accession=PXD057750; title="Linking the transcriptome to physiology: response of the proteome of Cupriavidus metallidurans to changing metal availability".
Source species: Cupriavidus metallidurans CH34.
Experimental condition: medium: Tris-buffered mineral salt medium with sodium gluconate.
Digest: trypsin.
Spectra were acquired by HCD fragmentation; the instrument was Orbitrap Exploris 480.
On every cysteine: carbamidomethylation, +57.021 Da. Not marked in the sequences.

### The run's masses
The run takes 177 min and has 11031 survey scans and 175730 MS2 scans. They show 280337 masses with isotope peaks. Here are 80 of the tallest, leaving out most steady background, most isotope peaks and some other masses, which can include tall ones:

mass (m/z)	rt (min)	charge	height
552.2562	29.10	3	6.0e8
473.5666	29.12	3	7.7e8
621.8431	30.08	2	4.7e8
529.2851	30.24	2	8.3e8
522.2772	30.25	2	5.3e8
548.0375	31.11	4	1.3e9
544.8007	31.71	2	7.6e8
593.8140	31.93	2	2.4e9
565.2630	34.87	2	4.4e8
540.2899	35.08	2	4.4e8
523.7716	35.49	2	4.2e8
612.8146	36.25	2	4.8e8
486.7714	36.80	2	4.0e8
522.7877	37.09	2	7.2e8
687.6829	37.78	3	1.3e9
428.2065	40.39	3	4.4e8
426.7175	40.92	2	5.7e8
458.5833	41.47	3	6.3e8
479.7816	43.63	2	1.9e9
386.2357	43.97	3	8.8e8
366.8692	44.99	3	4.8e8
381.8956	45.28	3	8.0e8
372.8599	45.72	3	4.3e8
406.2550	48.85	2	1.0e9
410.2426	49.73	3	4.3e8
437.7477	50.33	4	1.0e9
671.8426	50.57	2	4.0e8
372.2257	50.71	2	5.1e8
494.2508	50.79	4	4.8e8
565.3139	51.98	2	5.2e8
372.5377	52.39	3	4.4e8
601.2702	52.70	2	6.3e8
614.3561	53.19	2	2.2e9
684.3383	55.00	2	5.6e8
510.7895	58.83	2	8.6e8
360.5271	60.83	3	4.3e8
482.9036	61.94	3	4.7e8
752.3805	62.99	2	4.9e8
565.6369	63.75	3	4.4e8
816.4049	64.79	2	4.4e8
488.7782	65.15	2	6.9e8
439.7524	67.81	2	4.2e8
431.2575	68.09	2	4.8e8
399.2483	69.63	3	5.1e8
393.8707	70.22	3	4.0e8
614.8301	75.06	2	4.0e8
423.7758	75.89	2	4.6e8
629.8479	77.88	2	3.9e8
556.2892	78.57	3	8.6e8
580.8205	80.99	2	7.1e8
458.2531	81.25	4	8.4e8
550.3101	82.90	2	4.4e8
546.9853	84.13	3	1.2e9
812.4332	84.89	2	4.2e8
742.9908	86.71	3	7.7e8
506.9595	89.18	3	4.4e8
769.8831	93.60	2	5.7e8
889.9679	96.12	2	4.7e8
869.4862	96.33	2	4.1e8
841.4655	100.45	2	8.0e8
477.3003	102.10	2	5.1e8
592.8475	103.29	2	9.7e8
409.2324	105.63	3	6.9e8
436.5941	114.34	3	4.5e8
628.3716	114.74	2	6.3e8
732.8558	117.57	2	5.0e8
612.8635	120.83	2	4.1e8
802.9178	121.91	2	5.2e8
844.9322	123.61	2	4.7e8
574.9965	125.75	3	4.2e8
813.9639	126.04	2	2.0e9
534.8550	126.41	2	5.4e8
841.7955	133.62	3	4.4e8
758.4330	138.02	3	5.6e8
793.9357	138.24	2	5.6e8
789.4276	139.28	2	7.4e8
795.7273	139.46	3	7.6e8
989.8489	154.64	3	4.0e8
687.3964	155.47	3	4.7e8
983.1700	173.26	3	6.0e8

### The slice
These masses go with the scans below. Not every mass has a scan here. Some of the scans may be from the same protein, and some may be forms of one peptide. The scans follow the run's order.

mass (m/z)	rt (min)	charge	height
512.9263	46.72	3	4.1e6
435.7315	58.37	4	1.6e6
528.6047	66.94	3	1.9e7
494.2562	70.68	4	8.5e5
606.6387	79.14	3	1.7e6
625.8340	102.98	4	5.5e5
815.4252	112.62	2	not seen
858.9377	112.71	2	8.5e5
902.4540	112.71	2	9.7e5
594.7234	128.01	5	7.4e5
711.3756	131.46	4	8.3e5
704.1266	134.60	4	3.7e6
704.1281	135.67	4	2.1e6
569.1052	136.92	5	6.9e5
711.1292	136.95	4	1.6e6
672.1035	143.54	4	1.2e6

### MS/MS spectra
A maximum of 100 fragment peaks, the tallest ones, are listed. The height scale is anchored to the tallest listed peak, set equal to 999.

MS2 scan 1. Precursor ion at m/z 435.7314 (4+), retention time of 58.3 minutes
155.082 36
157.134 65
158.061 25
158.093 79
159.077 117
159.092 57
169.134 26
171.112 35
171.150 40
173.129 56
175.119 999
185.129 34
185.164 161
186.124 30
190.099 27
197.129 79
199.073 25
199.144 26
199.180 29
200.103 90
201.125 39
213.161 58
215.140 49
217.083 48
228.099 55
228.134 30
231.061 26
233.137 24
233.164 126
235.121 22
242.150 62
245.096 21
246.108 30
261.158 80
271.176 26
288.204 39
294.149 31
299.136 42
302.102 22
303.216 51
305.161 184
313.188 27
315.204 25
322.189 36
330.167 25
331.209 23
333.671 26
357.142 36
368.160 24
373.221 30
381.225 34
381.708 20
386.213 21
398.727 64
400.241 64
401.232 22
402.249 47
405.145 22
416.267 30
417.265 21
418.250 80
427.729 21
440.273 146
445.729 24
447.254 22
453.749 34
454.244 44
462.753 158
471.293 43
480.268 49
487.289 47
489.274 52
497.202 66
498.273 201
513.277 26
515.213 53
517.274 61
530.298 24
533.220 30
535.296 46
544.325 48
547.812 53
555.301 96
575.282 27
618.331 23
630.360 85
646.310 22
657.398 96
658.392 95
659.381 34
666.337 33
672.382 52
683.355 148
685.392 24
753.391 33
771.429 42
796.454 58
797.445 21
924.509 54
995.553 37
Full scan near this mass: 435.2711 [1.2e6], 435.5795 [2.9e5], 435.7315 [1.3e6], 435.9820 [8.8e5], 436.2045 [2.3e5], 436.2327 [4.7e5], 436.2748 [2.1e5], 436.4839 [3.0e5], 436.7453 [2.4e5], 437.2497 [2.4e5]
Fragment matches:
y(1): 175.12
y(2): 303.22
y(3): 440.27
y(4): 555.30
y(5): 683.36
y(6): 796.45
y(6) 2+: 398.73
y(8): 924.51
y(8) 2+: 462.75
y(9): 995.55
y(9) 2+: 498.27
y(10) 2+: 547.81
b(2): 159.08
b(3): 246.11
b(6): 533.22
b(7): 646.31
y(1)-NH3: 158.09
y(5)-NH3: 666.34
y(5)-NH3 2+: 333.67
y(8)-H2O 2+: 453.75
y(8)-NH3 2+: 454.24
y(9)-H2O 2+: 489.27
b(3)-H2O: 228.10
b(4)-H2O: 299.14
b(6)-H2O: 515.21
int(AL-CO): 157.13
int(VA): 171.11
int(AL): 185.13
int(IV-CO): 185.16
int(SE-H2O): 199.07
int(AGA): 200.10
int(IV): 213.16
int(SE): 217.08
int(VAG): 228.13
int(LQ): 242.15
int(ALQ): 313.19
int(SEI): 330.17
Candidate sequences:
1) SASASEIVAGALQDHKR: near certain, 99%
Protein: C-terminal processing peptidase (ctpA, Q1LRU0)

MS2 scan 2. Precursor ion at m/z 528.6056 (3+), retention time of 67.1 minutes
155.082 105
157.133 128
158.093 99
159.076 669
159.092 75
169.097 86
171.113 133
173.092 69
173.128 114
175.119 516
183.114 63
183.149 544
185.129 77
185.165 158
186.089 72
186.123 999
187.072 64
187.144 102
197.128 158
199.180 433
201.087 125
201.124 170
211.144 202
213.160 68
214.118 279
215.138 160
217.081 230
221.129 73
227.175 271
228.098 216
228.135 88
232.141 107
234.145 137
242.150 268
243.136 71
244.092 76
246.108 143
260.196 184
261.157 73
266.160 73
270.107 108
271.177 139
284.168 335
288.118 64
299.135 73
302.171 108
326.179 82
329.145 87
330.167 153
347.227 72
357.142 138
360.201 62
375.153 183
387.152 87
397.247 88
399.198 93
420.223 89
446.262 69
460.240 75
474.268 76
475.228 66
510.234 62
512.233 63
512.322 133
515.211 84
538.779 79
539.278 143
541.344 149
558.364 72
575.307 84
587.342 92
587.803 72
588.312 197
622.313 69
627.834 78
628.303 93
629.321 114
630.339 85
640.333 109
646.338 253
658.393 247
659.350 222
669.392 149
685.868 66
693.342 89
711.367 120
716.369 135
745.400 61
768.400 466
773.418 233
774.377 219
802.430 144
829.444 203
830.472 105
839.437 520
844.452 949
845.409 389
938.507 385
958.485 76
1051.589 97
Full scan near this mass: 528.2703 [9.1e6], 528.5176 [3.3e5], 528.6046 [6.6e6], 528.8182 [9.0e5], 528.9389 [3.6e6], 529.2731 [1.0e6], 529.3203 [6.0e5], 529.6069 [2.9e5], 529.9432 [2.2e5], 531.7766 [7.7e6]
Against scan 1, this peptide measures about 156.10 Da lighter. The peaks in common include that scan's b(2) and b(3). Shifted by that mass, divided by the ion's charge: scan 1's y(3) to 284.17 (y(2) here), y(4) to 399.20 (y(3) here), y(8) to 768.40 (y(7) here), y(9) to 839.44 (y(8) here), y(9) 2+ to 420.22 (y(8) 2+ here).
Fragment matches:
y(2): 284.17
y(3): 399.20
y(5): 640.33
y(7): 768.40
y(8): 839.44
y(8) 2+: 420.22
y(9): 938.51
y(10): 1051.59
b(2): 159.08
b(3): 246.11
y(2)-H2O: 266.16
y(4)-NH3: 510.23
b(3)-H2O: 228.10
b(4)-H2O: 299.14
b(6)-H2O: 515.21
int(VAG): 228.14
int(GAL): 242.15
int(ASE-H2O): 270.11
int(ASE): 288.12
int(SEI): 330.17
int(SASE): 375.15
Candidate sequences:
1) SASASEIVAGALQDHK: near certain, 99%
Protein: C-terminal processing peptidase (ctpA, Q1LRU0)

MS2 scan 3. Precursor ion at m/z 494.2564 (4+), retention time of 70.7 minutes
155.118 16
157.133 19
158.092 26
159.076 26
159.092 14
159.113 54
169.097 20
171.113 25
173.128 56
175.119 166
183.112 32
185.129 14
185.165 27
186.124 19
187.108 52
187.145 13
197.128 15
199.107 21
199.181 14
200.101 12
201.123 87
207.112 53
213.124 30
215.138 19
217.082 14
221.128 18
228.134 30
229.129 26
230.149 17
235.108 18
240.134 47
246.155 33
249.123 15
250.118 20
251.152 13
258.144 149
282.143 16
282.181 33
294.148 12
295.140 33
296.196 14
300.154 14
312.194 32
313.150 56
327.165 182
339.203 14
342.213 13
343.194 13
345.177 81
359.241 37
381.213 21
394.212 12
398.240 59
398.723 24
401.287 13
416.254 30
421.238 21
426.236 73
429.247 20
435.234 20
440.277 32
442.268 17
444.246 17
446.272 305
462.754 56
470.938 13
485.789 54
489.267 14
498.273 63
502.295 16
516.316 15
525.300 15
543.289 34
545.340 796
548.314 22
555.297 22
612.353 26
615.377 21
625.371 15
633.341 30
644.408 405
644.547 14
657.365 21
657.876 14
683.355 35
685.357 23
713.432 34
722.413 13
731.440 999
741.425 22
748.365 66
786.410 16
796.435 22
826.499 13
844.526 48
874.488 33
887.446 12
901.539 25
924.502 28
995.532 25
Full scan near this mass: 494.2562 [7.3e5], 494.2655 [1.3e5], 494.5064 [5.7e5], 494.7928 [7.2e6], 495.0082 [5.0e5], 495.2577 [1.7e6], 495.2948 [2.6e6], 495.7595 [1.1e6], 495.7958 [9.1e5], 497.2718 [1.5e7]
Relative to scan 1, the neutral mass is about 234.10 Da heavier. Recurring here: scan 1's y(4), y(5), y(6), y(6) 2+, y(8), y(8) 2+, y(9) and y(9) 2+.
Fragment matches:
y(1): 175.12
y(3): 440.28
y(4): 555.30
y(5): 683.36
y(6): 796.44
y(6) 2+: 398.72
y(8): 924.50
y(8) 2+: 462.75
y(9): 995.53
y(9) 2+: 498.27
b(2): 235.11
y(1)-NH3: 158.09
y(9)-H2O 2+: 489.27
a(2): 207.11
a(3): 294.15
Candidate sequences:
1) AYSASASEIVAGALQDHKR: very likely, 90%
Protein: C-terminal processing peptidase (ctpA, Q1LRU0)

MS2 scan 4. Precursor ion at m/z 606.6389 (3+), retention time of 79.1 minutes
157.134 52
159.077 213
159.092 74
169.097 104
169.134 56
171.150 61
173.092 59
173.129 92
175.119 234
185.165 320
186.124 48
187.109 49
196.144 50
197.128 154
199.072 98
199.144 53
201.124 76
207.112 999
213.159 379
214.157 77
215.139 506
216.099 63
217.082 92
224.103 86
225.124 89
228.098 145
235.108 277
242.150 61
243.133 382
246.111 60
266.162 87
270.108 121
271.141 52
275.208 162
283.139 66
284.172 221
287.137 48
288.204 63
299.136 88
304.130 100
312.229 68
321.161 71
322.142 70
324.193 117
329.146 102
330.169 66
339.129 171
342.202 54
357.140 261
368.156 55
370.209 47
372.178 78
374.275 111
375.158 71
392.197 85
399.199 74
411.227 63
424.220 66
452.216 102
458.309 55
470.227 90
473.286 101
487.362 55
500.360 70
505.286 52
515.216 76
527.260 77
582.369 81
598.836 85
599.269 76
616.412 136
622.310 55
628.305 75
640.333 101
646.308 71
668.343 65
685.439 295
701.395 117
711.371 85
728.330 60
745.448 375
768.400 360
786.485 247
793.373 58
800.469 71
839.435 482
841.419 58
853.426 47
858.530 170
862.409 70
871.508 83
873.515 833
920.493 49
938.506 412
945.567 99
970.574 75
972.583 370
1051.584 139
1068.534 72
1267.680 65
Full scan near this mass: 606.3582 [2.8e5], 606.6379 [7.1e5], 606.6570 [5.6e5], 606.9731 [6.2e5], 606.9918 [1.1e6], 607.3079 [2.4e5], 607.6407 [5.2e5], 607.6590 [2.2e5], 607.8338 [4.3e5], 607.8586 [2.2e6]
Relative to scan 3, the neutral mass is about 156.10 Da lighter. Recurring here: that scan's b(2). Shifted by that mass: scan 3's y(3) to 284.17 (y(2) here), y(4) to 399.20 (y(3) here), y(5) to 527.26 (y(4) here), y(6) to 640.33 (y(5) here), y(8) to 768.40 (y(7) here).
Fragment matches:
y(2): 284.17
y(3): 399.20
y(4): 527.26
y(5): 640.33
y(6): 711.37
y(7): 768.40
y(8): 839.44
y(9): 938.51
y(10): 1051.58
y(12): 1267.68
b(2): 235.11
b(3): 322.14
y(2)-H2O: 266.16
y(9)-H2O: 920.49
b(3)-H2O: 304.13
b(9)-H2O: 862.41
a(2): 207.11
int(GAL): 242.15
int(EIV-H2O): 324.19
int(EIV): 342.20
int(GALQ): 370.21
Candidate sequences:
1) AYSASASEIVAGALQDHK: near certain, 99%
Protein: C-terminal processing peptidase (ctpA, Q1LRU0)

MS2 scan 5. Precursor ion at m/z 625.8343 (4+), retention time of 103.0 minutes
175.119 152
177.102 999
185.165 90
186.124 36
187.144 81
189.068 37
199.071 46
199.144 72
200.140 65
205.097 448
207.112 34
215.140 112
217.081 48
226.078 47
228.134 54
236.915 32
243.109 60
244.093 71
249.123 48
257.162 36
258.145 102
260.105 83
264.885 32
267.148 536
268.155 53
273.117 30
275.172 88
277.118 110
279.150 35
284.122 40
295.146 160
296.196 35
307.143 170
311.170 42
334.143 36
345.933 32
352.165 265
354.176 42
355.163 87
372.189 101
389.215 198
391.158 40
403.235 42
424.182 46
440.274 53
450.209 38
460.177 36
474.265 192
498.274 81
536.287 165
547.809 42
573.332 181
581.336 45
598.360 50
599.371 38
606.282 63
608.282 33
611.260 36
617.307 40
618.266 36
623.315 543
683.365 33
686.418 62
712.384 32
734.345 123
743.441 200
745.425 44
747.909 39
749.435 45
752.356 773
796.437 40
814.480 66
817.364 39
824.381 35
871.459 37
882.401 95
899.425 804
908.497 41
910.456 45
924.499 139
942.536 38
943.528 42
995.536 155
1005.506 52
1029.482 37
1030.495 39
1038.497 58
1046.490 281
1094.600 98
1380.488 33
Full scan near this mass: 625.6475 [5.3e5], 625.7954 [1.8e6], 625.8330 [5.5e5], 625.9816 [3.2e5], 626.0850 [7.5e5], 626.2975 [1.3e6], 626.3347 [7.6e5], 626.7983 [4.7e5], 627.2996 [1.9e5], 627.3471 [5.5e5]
Relative to scan 3, the neutral mass is about 526.31 Da heavier. Recurring here: scan 3's y(1), y(3), y(5), y(6), y(8), y(9) and y(9) 2+.
Fragment matches:
y(1): 175.12
y(3): 440.27
y(5): 683.37
y(6): 796.44
y(8): 924.50
y(9): 995.54
y(9) 2+: 498.27
y(10): 1094.60
y(10) 2+: 547.81
y(11) 3+: 403.24
y(13) 2+: 712.38
y(14) 2+: 747.91
b(2): 199.14
b(6): 598.36
b(6)-NH3: 581.34
Candidate sequences:
1) VVLTNAYSASASEIVAGALQDHKR: very likely, 90%
Protein: C-terminal processing peptidase (ctpA, Q1LRU0)

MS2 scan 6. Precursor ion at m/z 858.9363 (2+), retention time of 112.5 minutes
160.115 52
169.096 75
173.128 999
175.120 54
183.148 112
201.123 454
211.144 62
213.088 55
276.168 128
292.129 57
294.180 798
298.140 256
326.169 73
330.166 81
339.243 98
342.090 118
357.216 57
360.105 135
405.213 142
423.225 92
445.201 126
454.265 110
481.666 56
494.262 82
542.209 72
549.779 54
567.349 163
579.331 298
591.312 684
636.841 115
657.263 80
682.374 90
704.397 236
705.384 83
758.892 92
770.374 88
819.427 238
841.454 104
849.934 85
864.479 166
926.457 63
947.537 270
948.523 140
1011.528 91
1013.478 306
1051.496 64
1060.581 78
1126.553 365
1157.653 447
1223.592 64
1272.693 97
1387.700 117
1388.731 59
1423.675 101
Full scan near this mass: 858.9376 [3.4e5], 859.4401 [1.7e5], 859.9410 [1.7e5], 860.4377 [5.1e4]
Fragment matches:
y(2): 294.18
y(3): 423.23
y(4): 494.26
y(5): 591.31
y(6): 704.40
y(7): 819.43
y(8): 947.54
y(10): 1157.65
y(10) 2+: 579.33
y(11): 1272.69
y(11) 2+: 636.84
y(12): 1387.70
y(13) 2+: 758.89
b(2): 201.12
b(3): 330.17
b(4): 445.20
b(6): 657.26
b(9): 1013.48
b(10): 1126.55
b(11): 1223.59
b(13): 1423.68
y(2)-H2O: 276.17
y(3)-H2O: 405.21
b(5)-H2O: 542.21
a(2): 173.13
p-H2O 2+: 849.93
int(PA): 169.10
int(PL-CO): 183.15
int(PL): 211.14
int(DP): 213.09
int(PAE): 298.14
int(DPL): 326.17
int(EDD-H2O): 342.09
int(EDD): 360.11
int(DPLK): 454.27
int(PLKDL): 567.35
Candidate sequences:
1) SLEDDPLKDLPAEFK: near certain, 99%
Protein: C-terminal processing peptidase (ctpA, Q1LRU0)

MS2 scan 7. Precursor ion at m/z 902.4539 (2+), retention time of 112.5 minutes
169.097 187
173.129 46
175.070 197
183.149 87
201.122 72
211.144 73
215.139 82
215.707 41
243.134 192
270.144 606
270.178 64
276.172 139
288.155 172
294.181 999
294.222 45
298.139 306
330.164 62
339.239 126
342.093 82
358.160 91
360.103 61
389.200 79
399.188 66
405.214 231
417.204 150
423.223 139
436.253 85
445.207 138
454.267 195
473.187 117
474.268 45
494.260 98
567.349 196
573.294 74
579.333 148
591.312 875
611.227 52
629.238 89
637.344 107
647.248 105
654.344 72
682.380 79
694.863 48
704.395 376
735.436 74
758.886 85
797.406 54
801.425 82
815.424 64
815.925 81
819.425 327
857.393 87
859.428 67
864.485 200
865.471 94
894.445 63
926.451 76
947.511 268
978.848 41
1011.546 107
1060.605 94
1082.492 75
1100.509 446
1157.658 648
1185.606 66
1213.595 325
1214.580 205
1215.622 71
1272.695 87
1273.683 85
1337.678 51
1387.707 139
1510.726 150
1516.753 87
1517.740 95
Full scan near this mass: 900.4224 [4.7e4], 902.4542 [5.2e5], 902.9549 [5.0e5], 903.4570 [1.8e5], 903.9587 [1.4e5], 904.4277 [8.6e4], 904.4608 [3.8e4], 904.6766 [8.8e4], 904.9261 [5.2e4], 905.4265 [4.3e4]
Compared with scan 6, the neutral mass is about 87.04 Da heavier. The two peak together, so the shorter may have broken off the longer in the ion source. Shared peaks include that scan's y(5), y(6), y(7), y(10), y(10) 2+, y(11), y(12) and y(13) 2+. Shifted by that mass: scan 6's b(2) to 288.16 (b(3) here), b(3) to 417.20 (b(4) here), b(9) to 1100.51 (b(10) here), b(10) to 1213.60 (b(11) here), b(13) to 1510.73 (b(14) here).
Fragment matches:
y(2): 294.18
y(3): 423.22
y(4): 494.26
y(5): 591.31
y(6): 704.40
y(7): 819.43
y(8): 947.51
y(8) 2+: 474.27
y(9): 1060.61
y(10): 1157.66
y(10) 2+: 579.33
y(11): 1272.70
y(12): 1387.71
y(13): 1516.75
y(13) 2+: 758.89
y(14) 2+: 815.42
b(2): 175.07
b(3): 288.16
b(4): 417.20
b(6): 647.25
b(8): 857.39
b(10): 1100.51
b(11): 1213.60
b(14): 1510.73
y(2)-H2O: 276.17
y(3)-H2O: 405.21
y(7)-H2O: 801.43
b(3)-H2O: 270.14
b(4)-H2O: 399.19
b(6)-H2O: 629.24
b(10)-H2O: 1082.49
a(4): 389.20
a(11): 1185.61
int(PA): 169.10
int(SL-CO): 173.13
int(PL-CO): 183.15
int(SL): 201.12
int(PL): 211.14
int(LE-CO): 215.14
int(LE): 243.13
int(PAE): 298.14
int(SLE): 330.16
int(PLK): 339.24
int(EDD-H2O): 342.09
int(LED): 358.16
int(EDD): 360.10
int(PAEF): 445.21
int(DPLK): 454.27
int(LEDD): 473.19
int(PLKDL): 567.35
y(14) 2+ isotope: 815.93
Candidate sequences:
1) SSLEDDPLKDLPAEFK: near certain, 99%
Protein: C-terminal processing peptidase (ctpA, Q1LRU0)

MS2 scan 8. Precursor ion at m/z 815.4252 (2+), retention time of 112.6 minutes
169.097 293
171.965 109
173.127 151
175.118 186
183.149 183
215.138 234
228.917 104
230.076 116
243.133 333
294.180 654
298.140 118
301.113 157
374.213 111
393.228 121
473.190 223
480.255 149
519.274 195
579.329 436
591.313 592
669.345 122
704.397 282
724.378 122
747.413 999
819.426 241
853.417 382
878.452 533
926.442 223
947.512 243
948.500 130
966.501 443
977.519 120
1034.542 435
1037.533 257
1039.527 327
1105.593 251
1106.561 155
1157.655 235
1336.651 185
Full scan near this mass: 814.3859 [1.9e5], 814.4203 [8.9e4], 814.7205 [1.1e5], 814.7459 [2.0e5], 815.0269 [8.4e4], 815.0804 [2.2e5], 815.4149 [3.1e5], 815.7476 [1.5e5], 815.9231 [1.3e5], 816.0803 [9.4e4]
Compared with scan 6, this peptide measures about 87.02 Da lighter. Shared peaks include that scan's y(2), y(5), y(6), y(7), y(10) and y(10) 2+. Moved by the same mass: that scan's b(9) to 926.44 (b(8) here), b(10) to 1039.53 (b(9) here), b(13) to 1336.65 (b(12) here).
Fragment matches:
y(2): 294.18
y(5): 591.31
y(6): 704.40
y(7): 819.43
y(8): 947.51
y(10): 1157.66
y(10) 2+: 579.33
b(2): 243.13
b(4): 473.19
b(8): 926.44
b(9): 1039.53
b(12): 1336.65
a(2): 215.14
int(PA): 169.10
int(PAE): 298.14
Candidate sequences:
1) LEDDPLKDLPAEFK: near certain, 99%
Protein: C-terminal processing peptidase (ctpA, Q1LRU0)

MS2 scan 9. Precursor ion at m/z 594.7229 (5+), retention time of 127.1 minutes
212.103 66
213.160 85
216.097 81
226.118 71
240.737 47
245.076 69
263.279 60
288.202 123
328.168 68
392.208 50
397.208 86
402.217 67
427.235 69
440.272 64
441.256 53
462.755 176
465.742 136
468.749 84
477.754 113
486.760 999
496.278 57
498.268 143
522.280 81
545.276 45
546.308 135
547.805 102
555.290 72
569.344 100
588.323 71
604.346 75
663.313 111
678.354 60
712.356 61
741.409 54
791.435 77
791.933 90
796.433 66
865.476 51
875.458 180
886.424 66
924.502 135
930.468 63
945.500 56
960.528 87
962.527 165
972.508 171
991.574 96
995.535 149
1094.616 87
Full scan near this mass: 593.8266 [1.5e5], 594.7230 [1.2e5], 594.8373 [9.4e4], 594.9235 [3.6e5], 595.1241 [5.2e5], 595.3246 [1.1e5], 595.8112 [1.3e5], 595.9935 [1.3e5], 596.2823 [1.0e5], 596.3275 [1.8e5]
Against scan 5, this peptide measures about 469.27 Da heavier. The peaks in common include that scan's y(3), y(6), y(8), y(9), y(9) 2+, y(10) and y(10) 2+.
Fragment matches:
y(3): 440.27
y(4): 555.29
y(6): 796.43
y(8): 924.50
y(8) 2+: 462.76
y(9): 995.54
y(9) 2+: 498.27
y(10): 1094.62
y(10) 2+: 547.81
y(11) 2+: 604.35
y(15) 2+: 791.44
b(5): 569.34
int(PMV): 328.17
int(PMVV): 427.24
y(15) 2+ isotope: 791.93
Candidate sequences:
1) KLPMVVLTNAYSASASEIVAGALQDHKR: very likely, 90%
Protein: C-terminal processing peptidase (ctpA, Q1LRU0)

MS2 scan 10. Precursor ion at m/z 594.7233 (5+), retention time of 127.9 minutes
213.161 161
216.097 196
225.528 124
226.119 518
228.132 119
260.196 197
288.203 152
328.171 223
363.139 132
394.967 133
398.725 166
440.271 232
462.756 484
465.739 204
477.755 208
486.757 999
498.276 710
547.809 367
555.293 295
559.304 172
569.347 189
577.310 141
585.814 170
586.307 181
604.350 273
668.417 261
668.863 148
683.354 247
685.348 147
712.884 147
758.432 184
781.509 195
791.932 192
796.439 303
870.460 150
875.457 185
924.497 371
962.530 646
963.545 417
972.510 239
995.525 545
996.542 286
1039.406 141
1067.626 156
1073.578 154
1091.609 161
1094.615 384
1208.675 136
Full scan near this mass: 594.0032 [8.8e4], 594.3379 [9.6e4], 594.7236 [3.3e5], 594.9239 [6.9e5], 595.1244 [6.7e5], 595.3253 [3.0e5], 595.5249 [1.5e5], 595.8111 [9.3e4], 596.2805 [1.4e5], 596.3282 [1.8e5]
Same precursor as scan 9. Shared peaks include scan 9's y(6), y(8), y(8) 2+, y(9), y(9) 2+, y(10), y(10) 2+ and y(11) 2+.
Fragment matches:
y(3): 440.27
y(4): 555.29
y(5): 683.35
y(6): 796.44
y(6) 2+: 398.73
y(8): 924.50
y(8) 2+: 462.76
y(9): 995.53
y(9) 2+: 498.28
y(10): 1094.62
y(10) 2+: 547.81
y(11) 2+: 604.35
y(12) 2+: 668.86
y(17) 2+: 870.46
b(5): 569.35
b(6): 668.42
b(7): 781.51
b(10): 1067.63
int(VL): 213.16
int(TN): 216.10
int(VAG): 228.13
int(PMV): 328.17
Candidate sequences:
1) KLPMVVLTNAYSASASEIVAGALQDHKR: near certain, 99%
Protein: C-terminal processing peptidase (ctpA, Q1LRU0)

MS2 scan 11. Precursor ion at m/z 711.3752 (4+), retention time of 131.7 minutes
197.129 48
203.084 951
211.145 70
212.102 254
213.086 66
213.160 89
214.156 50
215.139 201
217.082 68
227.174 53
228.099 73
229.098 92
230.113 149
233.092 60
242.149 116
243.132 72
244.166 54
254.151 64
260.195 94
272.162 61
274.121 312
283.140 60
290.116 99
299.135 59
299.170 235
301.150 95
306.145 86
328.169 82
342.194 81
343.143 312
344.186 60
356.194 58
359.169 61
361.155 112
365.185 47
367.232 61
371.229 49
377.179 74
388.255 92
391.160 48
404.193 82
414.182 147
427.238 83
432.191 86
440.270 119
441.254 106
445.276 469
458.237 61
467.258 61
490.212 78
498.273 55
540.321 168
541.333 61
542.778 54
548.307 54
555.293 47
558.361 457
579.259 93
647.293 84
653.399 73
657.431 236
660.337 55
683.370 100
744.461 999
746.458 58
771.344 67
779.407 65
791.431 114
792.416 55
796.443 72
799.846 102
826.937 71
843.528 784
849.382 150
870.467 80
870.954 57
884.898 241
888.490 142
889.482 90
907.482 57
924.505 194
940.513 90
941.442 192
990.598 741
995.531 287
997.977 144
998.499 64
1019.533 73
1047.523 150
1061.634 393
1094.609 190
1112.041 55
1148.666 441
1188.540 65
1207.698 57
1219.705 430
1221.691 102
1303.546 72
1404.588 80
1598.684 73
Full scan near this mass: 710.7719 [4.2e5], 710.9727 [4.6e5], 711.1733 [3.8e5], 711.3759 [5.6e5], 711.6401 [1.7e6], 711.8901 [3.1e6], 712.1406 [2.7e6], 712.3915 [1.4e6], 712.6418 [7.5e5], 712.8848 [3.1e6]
Against scan 9, this peptide measures about 127.11 Da lighter. Recurring here: scan 9's y(3), y(4), y(6), y(8), y(9), y(9) 2+, y(10) and y(15) 2+.
Fragment matches:
y(3): 440.27
y(4): 555.29
y(5): 683.37
y(6): 796.44
y(8): 924.51
y(9): 995.53
y(9) 2+: 498.27
y(10): 1094.61
y(11): 1207.70
y(15) 2+: 791.43
y(16) 2+: 826.94
y(17) 2+: 870.47
b(2): 211.15
b(4): 441.25
b(5): 540.32
b(6): 653.40
b(9): 940.51
y(6)-NH3: 779.41
y(8)-NH3: 907.48
Candidate sequences:
1) LPMVVLTN(deam)AYSASASEIVAGALQDHKR: very likely, 90%
Protein: C-terminal processing peptidase (ctpA, Q1LRU0)

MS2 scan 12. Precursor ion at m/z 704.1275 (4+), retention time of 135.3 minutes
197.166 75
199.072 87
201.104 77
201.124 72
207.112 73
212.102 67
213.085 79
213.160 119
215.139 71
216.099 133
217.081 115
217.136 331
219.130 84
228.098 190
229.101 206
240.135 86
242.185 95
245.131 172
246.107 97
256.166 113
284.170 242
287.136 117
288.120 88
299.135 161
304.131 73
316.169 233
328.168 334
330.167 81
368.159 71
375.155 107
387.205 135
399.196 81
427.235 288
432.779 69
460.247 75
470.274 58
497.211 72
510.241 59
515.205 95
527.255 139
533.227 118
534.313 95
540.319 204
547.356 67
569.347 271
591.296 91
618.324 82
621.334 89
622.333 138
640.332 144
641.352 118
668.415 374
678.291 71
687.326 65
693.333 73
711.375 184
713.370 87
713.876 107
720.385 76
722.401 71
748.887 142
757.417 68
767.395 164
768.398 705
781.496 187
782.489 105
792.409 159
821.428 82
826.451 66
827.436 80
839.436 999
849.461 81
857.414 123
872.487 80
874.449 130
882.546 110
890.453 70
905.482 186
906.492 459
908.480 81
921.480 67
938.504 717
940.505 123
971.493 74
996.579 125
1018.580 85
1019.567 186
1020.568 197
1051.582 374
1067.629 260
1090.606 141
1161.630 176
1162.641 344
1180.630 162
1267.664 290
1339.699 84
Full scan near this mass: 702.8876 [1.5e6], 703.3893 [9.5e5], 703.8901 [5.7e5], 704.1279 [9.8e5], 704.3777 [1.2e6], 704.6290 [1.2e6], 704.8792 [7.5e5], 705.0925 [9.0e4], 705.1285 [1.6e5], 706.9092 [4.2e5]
Compared with scan 9, this peptide measures about 156.10 Da lighter. Recurring here: scan 9's b(5). Moved by the same mass: scan 9's y(3) to 284.17 (y(2) here), y(4) to 399.20 (y(3) here), y(6) to 640.33 (y(5) here), y(8) to 768.40 (y(7) here), y(9) to 839.44 (y(8) here).
Fragment matches:
y(2): 284.17
y(3): 399.20
y(4): 527.26
y(5): 640.33
y(6): 711.38
y(7): 768.40
y(8): 839.44
y(9): 938.50
y(10): 1051.58
y(11): 1180.63
y(12): 1267.66
y(14) 2+: 713.37
y(15) 2+: 748.89
y(16) 2+: 792.41
b(2): 242.19
b(4): 470.27
b(5): 569.35
b(6): 668.42
b(7): 781.50
b(8): 882.55
b(9): 996.58
b(10): 1067.63
b(10) 2+: 534.31
y(5)-H2O: 622.33
y(8)-H2O: 821.43
y(9)-NH3: 921.48
int(SE-H2O): 199.07
int(PM-CO): 201.10
int(VL): 213.16
int(LT): 215.14
int(TN): 216.10
int(SE): 217.08
int(SAS-H2O): 228.10
int(PM): 229.10
int(SAS): 246.11
int(TNA): 287.14
int(ASE): 288.12
int(PMV): 328.17
int(SEI): 330.17
int(PMVV): 427.24
int(PMVVL): 540.32
y(14) 2+ isotope: 713.88
Candidate sequences:
1) KLPMVVLTNAYSASASEIVAGALQDHK: near certain, 99%
Protein: C-terminal processing peptidase (ctpA, Q1LRU0)
Another precursor seems to contribute: MIAALGQVFDLAR/2 at m/z 702.89, with b(2) 245.13, b(3) 316.17, b(4) 387.21, y(5) 621.33, y(8) 905.48

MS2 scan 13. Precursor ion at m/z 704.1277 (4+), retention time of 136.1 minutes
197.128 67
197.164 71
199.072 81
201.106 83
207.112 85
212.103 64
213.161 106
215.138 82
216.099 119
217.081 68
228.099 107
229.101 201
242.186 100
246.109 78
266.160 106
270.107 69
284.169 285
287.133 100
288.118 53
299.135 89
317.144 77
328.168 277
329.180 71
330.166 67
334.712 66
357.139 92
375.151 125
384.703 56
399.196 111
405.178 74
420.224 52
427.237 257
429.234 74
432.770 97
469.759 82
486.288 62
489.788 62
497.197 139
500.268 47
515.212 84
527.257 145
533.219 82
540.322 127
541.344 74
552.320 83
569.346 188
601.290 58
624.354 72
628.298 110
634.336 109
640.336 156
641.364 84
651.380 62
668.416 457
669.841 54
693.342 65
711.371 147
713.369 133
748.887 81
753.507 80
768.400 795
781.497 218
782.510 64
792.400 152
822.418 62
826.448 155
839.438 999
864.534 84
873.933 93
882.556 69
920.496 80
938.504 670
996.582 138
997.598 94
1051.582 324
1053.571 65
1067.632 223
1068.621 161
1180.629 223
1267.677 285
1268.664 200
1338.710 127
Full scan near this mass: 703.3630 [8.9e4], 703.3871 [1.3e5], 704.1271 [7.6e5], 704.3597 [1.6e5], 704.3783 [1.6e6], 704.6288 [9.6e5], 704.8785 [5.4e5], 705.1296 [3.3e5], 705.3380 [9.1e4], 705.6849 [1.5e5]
The same precursor as scan 12. The peaks in common include that scan's y(8), y(9), y(10), y(11), y(12), y(14) 2+, y(15) 2+ and y(16) 2+.
Fragment matches:
y(2): 284.17
y(3): 399.20
y(4): 527.26
y(5): 640.34
y(6): 711.37
y(7): 768.40
y(7) 2+: 384.70
y(8): 839.44
y(8) 2+: 420.22
y(9): 938.50
y(9) 2+: 469.76
y(10): 1051.58
y(11): 1180.63
y(12): 1267.68
y(12) 2+: 634.34
y(13): 1338.71
y(14) 2+: 713.37
y(15) 2+: 748.89
y(16) 2+: 792.40
y(17) 2+: 873.93
b(2): 242.19
b(5): 569.35
b(6): 668.42
b(6) 2+: 334.71
b(7): 781.50
b(8): 882.56
b(9): 996.58
b(10): 1067.63
y(2)-H2O: 266.16
y(8)-NH3: 822.42
y(9)-H2O: 920.50
b(5)-NH3: 552.32
b(6)-NH3: 651.38
b(8)-H2O: 864.53
b(8)-H2O 2+: 432.77
b(9)-H2O 2+: 489.79
a(7): 753.51
int(LT-H2O): 197.13
int(SE-H2O): 199.07
int(PM-CO): 201.11
int(VL): 213.16
int(LT): 215.14
int(TN): 216.10
int(SE): 217.08
int(SAS-H2O): 228.10
int(PM): 229.10
int(SAS): 246.11
int(ASE-H2O): 270.11
int(TNA): 287.13
int(ASE): 288.12
int(SASA): 317.14
int(PMV): 328.17
int(LTN): 329.18
int(SEI): 330.17
int(SASE): 375.15
int(PMVV): 427.24
int(SEIV): 429.23
int(PMVVL): 540.32
int(PMVVLT): 641.36
Candidate sequences:
1) KLPMVVLTNAYSASASEIVAGALQDHK: near certain, 99%
Protein: C-terminal processing peptidase (ctpA, Q1LRU0)

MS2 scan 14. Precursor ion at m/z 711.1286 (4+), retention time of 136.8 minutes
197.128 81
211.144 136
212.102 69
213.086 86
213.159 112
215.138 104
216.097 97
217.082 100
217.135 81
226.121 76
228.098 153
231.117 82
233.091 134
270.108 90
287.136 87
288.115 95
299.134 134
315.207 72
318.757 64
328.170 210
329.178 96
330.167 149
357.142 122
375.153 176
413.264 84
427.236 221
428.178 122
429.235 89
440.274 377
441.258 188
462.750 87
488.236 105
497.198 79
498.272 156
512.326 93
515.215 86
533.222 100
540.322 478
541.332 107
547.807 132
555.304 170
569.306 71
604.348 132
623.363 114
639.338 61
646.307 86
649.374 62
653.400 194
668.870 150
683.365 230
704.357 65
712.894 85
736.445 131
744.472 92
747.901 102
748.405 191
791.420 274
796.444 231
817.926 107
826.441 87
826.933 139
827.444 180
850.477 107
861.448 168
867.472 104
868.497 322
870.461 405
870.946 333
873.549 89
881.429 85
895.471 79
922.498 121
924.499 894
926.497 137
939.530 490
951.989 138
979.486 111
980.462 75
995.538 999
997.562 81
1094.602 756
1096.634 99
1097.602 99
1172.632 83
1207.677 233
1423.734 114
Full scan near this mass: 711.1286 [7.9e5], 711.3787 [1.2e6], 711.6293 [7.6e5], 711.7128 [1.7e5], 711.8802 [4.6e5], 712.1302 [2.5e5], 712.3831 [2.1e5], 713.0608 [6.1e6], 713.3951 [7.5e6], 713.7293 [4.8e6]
Relative to scan 11, this peptide measures about 0.99 Da lighter. The peaks in common include that scan's y(8), y(9), y(9) 2+, y(10), y(11), y(15) 2+, y(16) 2+ and y(17) 2+. Moved by the same mass: that scan's b(9) to 939.53.
Fragment matches:
y(3): 440.27
y(4): 555.30
y(5): 683.37
y(6): 796.44
y(7): 867.47
y(8): 924.50
y(8) 2+: 462.75
y(9): 995.54
y(9) 2+: 498.27
y(10): 1094.60
y(10) 2+: 547.81
y(11): 1207.68
y(11) 2+: 604.35
y(12) 2+: 668.87
y(14) 2+: 747.90
y(15) 2+: 791.42
y(16) 2+: 826.93
y(17) 2+: 870.46
y(18) 2+: 951.99
b(2): 211.14
b(4): 441.26
b(5): 540.32
b(6): 653.40
b(8): 868.50
b(9): 939.53
y(16)-H2O 2+: 817.93
y(17)-H2O 2+: 861.45
b(7)-H2O: 736.45
b(8)-H2O: 850.48
b(9)-NH3: 922.50
a(5): 512.33
int(LT-H2O): 197.13
int(VL): 213.16
int(LT): 215.14
int(TN): 216.10
int(SE): 217.08
int(MV): 231.12
int(TNA): 287.14
int(PMV): 328.17
int(SEI): 330.17
int(SASE): 375.15
int(PMVV): 427.24
int(SEIV): 429.24
Candidate sequences:
1) LPMVVLTNAYSASASEIVAGALQDHKR: near certain, 98%
Protein: C-terminal processing peptidase (ctpA, Q1LRU0)

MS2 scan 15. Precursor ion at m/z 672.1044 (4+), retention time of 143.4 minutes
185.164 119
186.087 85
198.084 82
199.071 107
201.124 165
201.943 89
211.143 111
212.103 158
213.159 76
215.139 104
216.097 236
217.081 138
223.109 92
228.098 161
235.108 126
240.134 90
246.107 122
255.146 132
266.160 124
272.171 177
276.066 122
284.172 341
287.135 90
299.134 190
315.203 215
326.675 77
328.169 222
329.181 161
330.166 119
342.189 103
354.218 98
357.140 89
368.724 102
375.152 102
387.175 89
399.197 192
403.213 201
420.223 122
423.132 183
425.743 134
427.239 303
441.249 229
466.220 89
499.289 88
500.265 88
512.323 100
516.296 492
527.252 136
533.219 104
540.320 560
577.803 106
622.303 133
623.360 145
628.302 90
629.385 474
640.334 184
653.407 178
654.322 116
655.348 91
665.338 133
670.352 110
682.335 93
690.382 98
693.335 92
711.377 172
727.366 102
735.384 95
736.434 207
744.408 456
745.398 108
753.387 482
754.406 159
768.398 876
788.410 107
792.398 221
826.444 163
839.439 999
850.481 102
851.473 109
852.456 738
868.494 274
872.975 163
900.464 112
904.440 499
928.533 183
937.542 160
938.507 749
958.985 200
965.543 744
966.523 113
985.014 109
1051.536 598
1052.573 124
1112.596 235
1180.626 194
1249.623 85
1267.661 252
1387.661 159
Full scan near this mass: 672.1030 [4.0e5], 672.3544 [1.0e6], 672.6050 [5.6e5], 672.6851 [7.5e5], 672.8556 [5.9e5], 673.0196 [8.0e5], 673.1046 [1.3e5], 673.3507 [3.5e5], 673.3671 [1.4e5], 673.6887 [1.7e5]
Relative to scan 12, the neutral mass is about 128.09 Da lighter. Shared peaks include scan 12's y(5), y(6), y(7), y(8), y(9), y(11), y(12) and y(16) 2+. Moved by the same mass: that scan's b(4) to 342.19 (b(3) here), b(5) to 441.25 (b(4) here), b(6) to 540.32 (b(5) here), b(7) to 653.41 (b(6) here), b(9) to 868.49 (b(8) here).
Fragment matches:
y(2): 284.17
y(3): 399.20
y(4): 527.25
y(5): 640.33
y(6): 711.38
y(7): 768.40
y(8): 839.44
y(8) 2+: 420.22
y(9): 938.51
y(11): 1180.63
y(12): 1267.66
y(16) 2+: 792.40
b(2): 211.14
b(3): 342.19
b(4): 441.25
b(5): 540.32
b(6): 653.41
b(8): 868.49
y(2)-H2O: 266.16
y(18)-H2O 2+: 900.46
b(7)-H2O: 736.43
b(8)-H2O: 850.48
b(8)-NH3: 851.47
a(5): 512.32
int(SAS-H2O): 228.10
int(SAS): 246.11
int(TNA): 287.14
int(PMV): 328.17
int(LTN): 329.18
int(SEI): 330.17
int(SASE): 375.15
int(PMVV): 427.24
Candidate sequences:
1) LPMVVLTNAYSASASEIVAGALQDHK: near certain, 99%
Protein: C-terminal processing peptidase (ctpA, Q1LRU0)
Another precursor seems to contribute: VGDLRPDVIFCDILMPR/3 at m/z 672.69, with y(2) 272.17, y(3) 403.21, y(4) 516.30, y(6) 744.41, b(7) 753.39, b(8) 852.46, y(7) 904.44, b(9) 965.54, b(12) 1387.66

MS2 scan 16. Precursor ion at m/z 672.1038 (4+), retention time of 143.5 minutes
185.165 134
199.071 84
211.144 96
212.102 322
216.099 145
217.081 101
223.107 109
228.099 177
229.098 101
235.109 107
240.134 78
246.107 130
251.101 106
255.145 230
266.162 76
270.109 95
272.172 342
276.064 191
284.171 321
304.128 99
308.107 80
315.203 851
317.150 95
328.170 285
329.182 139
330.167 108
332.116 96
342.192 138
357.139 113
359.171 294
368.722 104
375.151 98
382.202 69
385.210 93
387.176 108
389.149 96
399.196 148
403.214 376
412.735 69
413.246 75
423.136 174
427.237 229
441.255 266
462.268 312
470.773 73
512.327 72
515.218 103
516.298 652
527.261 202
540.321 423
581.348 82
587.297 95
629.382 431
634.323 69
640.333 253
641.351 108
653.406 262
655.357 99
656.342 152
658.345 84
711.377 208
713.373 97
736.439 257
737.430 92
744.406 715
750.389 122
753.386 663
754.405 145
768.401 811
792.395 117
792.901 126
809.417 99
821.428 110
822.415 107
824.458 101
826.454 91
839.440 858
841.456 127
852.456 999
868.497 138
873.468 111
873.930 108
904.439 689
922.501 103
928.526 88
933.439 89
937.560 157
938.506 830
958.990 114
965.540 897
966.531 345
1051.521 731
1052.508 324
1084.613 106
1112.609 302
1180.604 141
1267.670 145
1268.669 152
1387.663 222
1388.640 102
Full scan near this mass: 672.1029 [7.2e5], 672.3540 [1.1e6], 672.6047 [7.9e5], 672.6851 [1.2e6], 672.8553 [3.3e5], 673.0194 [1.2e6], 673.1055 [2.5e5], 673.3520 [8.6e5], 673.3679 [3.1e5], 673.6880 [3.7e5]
Same precursor as scan 15 and at about the same time. The peaks in common include scan 15's y(4), y(5), y(6), y(7), y(8), y(9), y(12) and y(16) 2+.
Fragment matches:
y(2): 284.17
y(3): 399.20
y(4): 527.26
y(5): 640.33
y(6): 711.38
y(7): 768.40
y(8): 839.44
y(9): 938.51
y(12): 1267.67
y(14) 2+: 713.37
y(16) 2+: 792.40
y(17) 2+: 873.93
b(2): 211.14
b(4): 441.26
b(5): 540.32
b(6): 653.41
b(8): 868.50
y(2)-H2O: 266.16
y(7)-H2O: 750.39
y(8)-H2O: 821.43
y(8)-NH3: 822.42
b(7)-H2O: 736.44
b(9)-NH3: 922.50
a(5): 512.33
int(SAS-H2O): 228.10
int(SAS): 246.11
int(PMV): 328.17
int(LTN): 329.18
int(SEI): 330.17
int(SASE): 375.15
int(PMVV): 427.24
y(16) 2+ isotope: 792.90
y(12) isotope: 1268.67
Candidate sequences:
1) LPMVVLTNAYSASASEIVAGALQDHK: near certain, 99%
Protein: C-terminal processing peptidase (ctpA, Q1LRU0)
Another precursor seems to contribute: VGDLRPDVIFCDILMPR/3 at m/z 672.69, with y(2) 272.17, b(4) 385.21, y(3) 403.21, y(4) 516.30, y(5) 629.38, y(6) 744.41, b(7) 753.39, b(8) 852.46, y(7) 904.44, b(9) 965.54, b(10) 1112.61, b(12) 1387.66

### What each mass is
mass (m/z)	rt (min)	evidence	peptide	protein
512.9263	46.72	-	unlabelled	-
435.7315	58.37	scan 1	SASASEIVAGALQDHKR	ctpA
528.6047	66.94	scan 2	SASASEIVAGALQDHK	ctpA
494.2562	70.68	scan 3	AYSASASEIVAGALQDHKR	ctpA
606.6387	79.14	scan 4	AYSASASEIVAGALQDHK	ctpA
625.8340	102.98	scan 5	VVLTNAYSASASEIVAGALQDHKR	ctpA
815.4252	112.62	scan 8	LEDDPLKDLPAEFK	ctpA
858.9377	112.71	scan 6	SLEDDPLKDLPAEFK	ctpA
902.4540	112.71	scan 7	SSLEDDPLKDLPAEFK	ctpA
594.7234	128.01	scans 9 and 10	KLPMVVLTNAYSASASEIVAGALQDHKR	ctpA
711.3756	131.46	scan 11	LPMVVLTN(deam)AYSASASEIVAGALQDHKR	ctpA
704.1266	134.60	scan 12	KLPMVVLTNAYSASASEIVAGALQDHK	ctpA
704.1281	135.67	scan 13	KLPMVVLTNAYSASASEIVAGALQDHK	ctpA
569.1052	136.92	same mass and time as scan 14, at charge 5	LPMVVLTNAYSASASEIVAGALQDHKR	ctpA
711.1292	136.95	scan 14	LPMVVLTNAYSASASEIVAGALQDHKR	ctpA
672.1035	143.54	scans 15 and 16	LPMVVLTNAYSASASEIVAGALQDHK	ctpA

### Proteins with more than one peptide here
- Scans 1, 2, 3, 4, 5, 6, 7, 8, 9, 10, 11, 12, 13, 14, 15 and 16: 12 peptides of C-terminal processing peptidase (ctpA, Q1LRU0). These scans cover residues 286-329 of its 535 residues.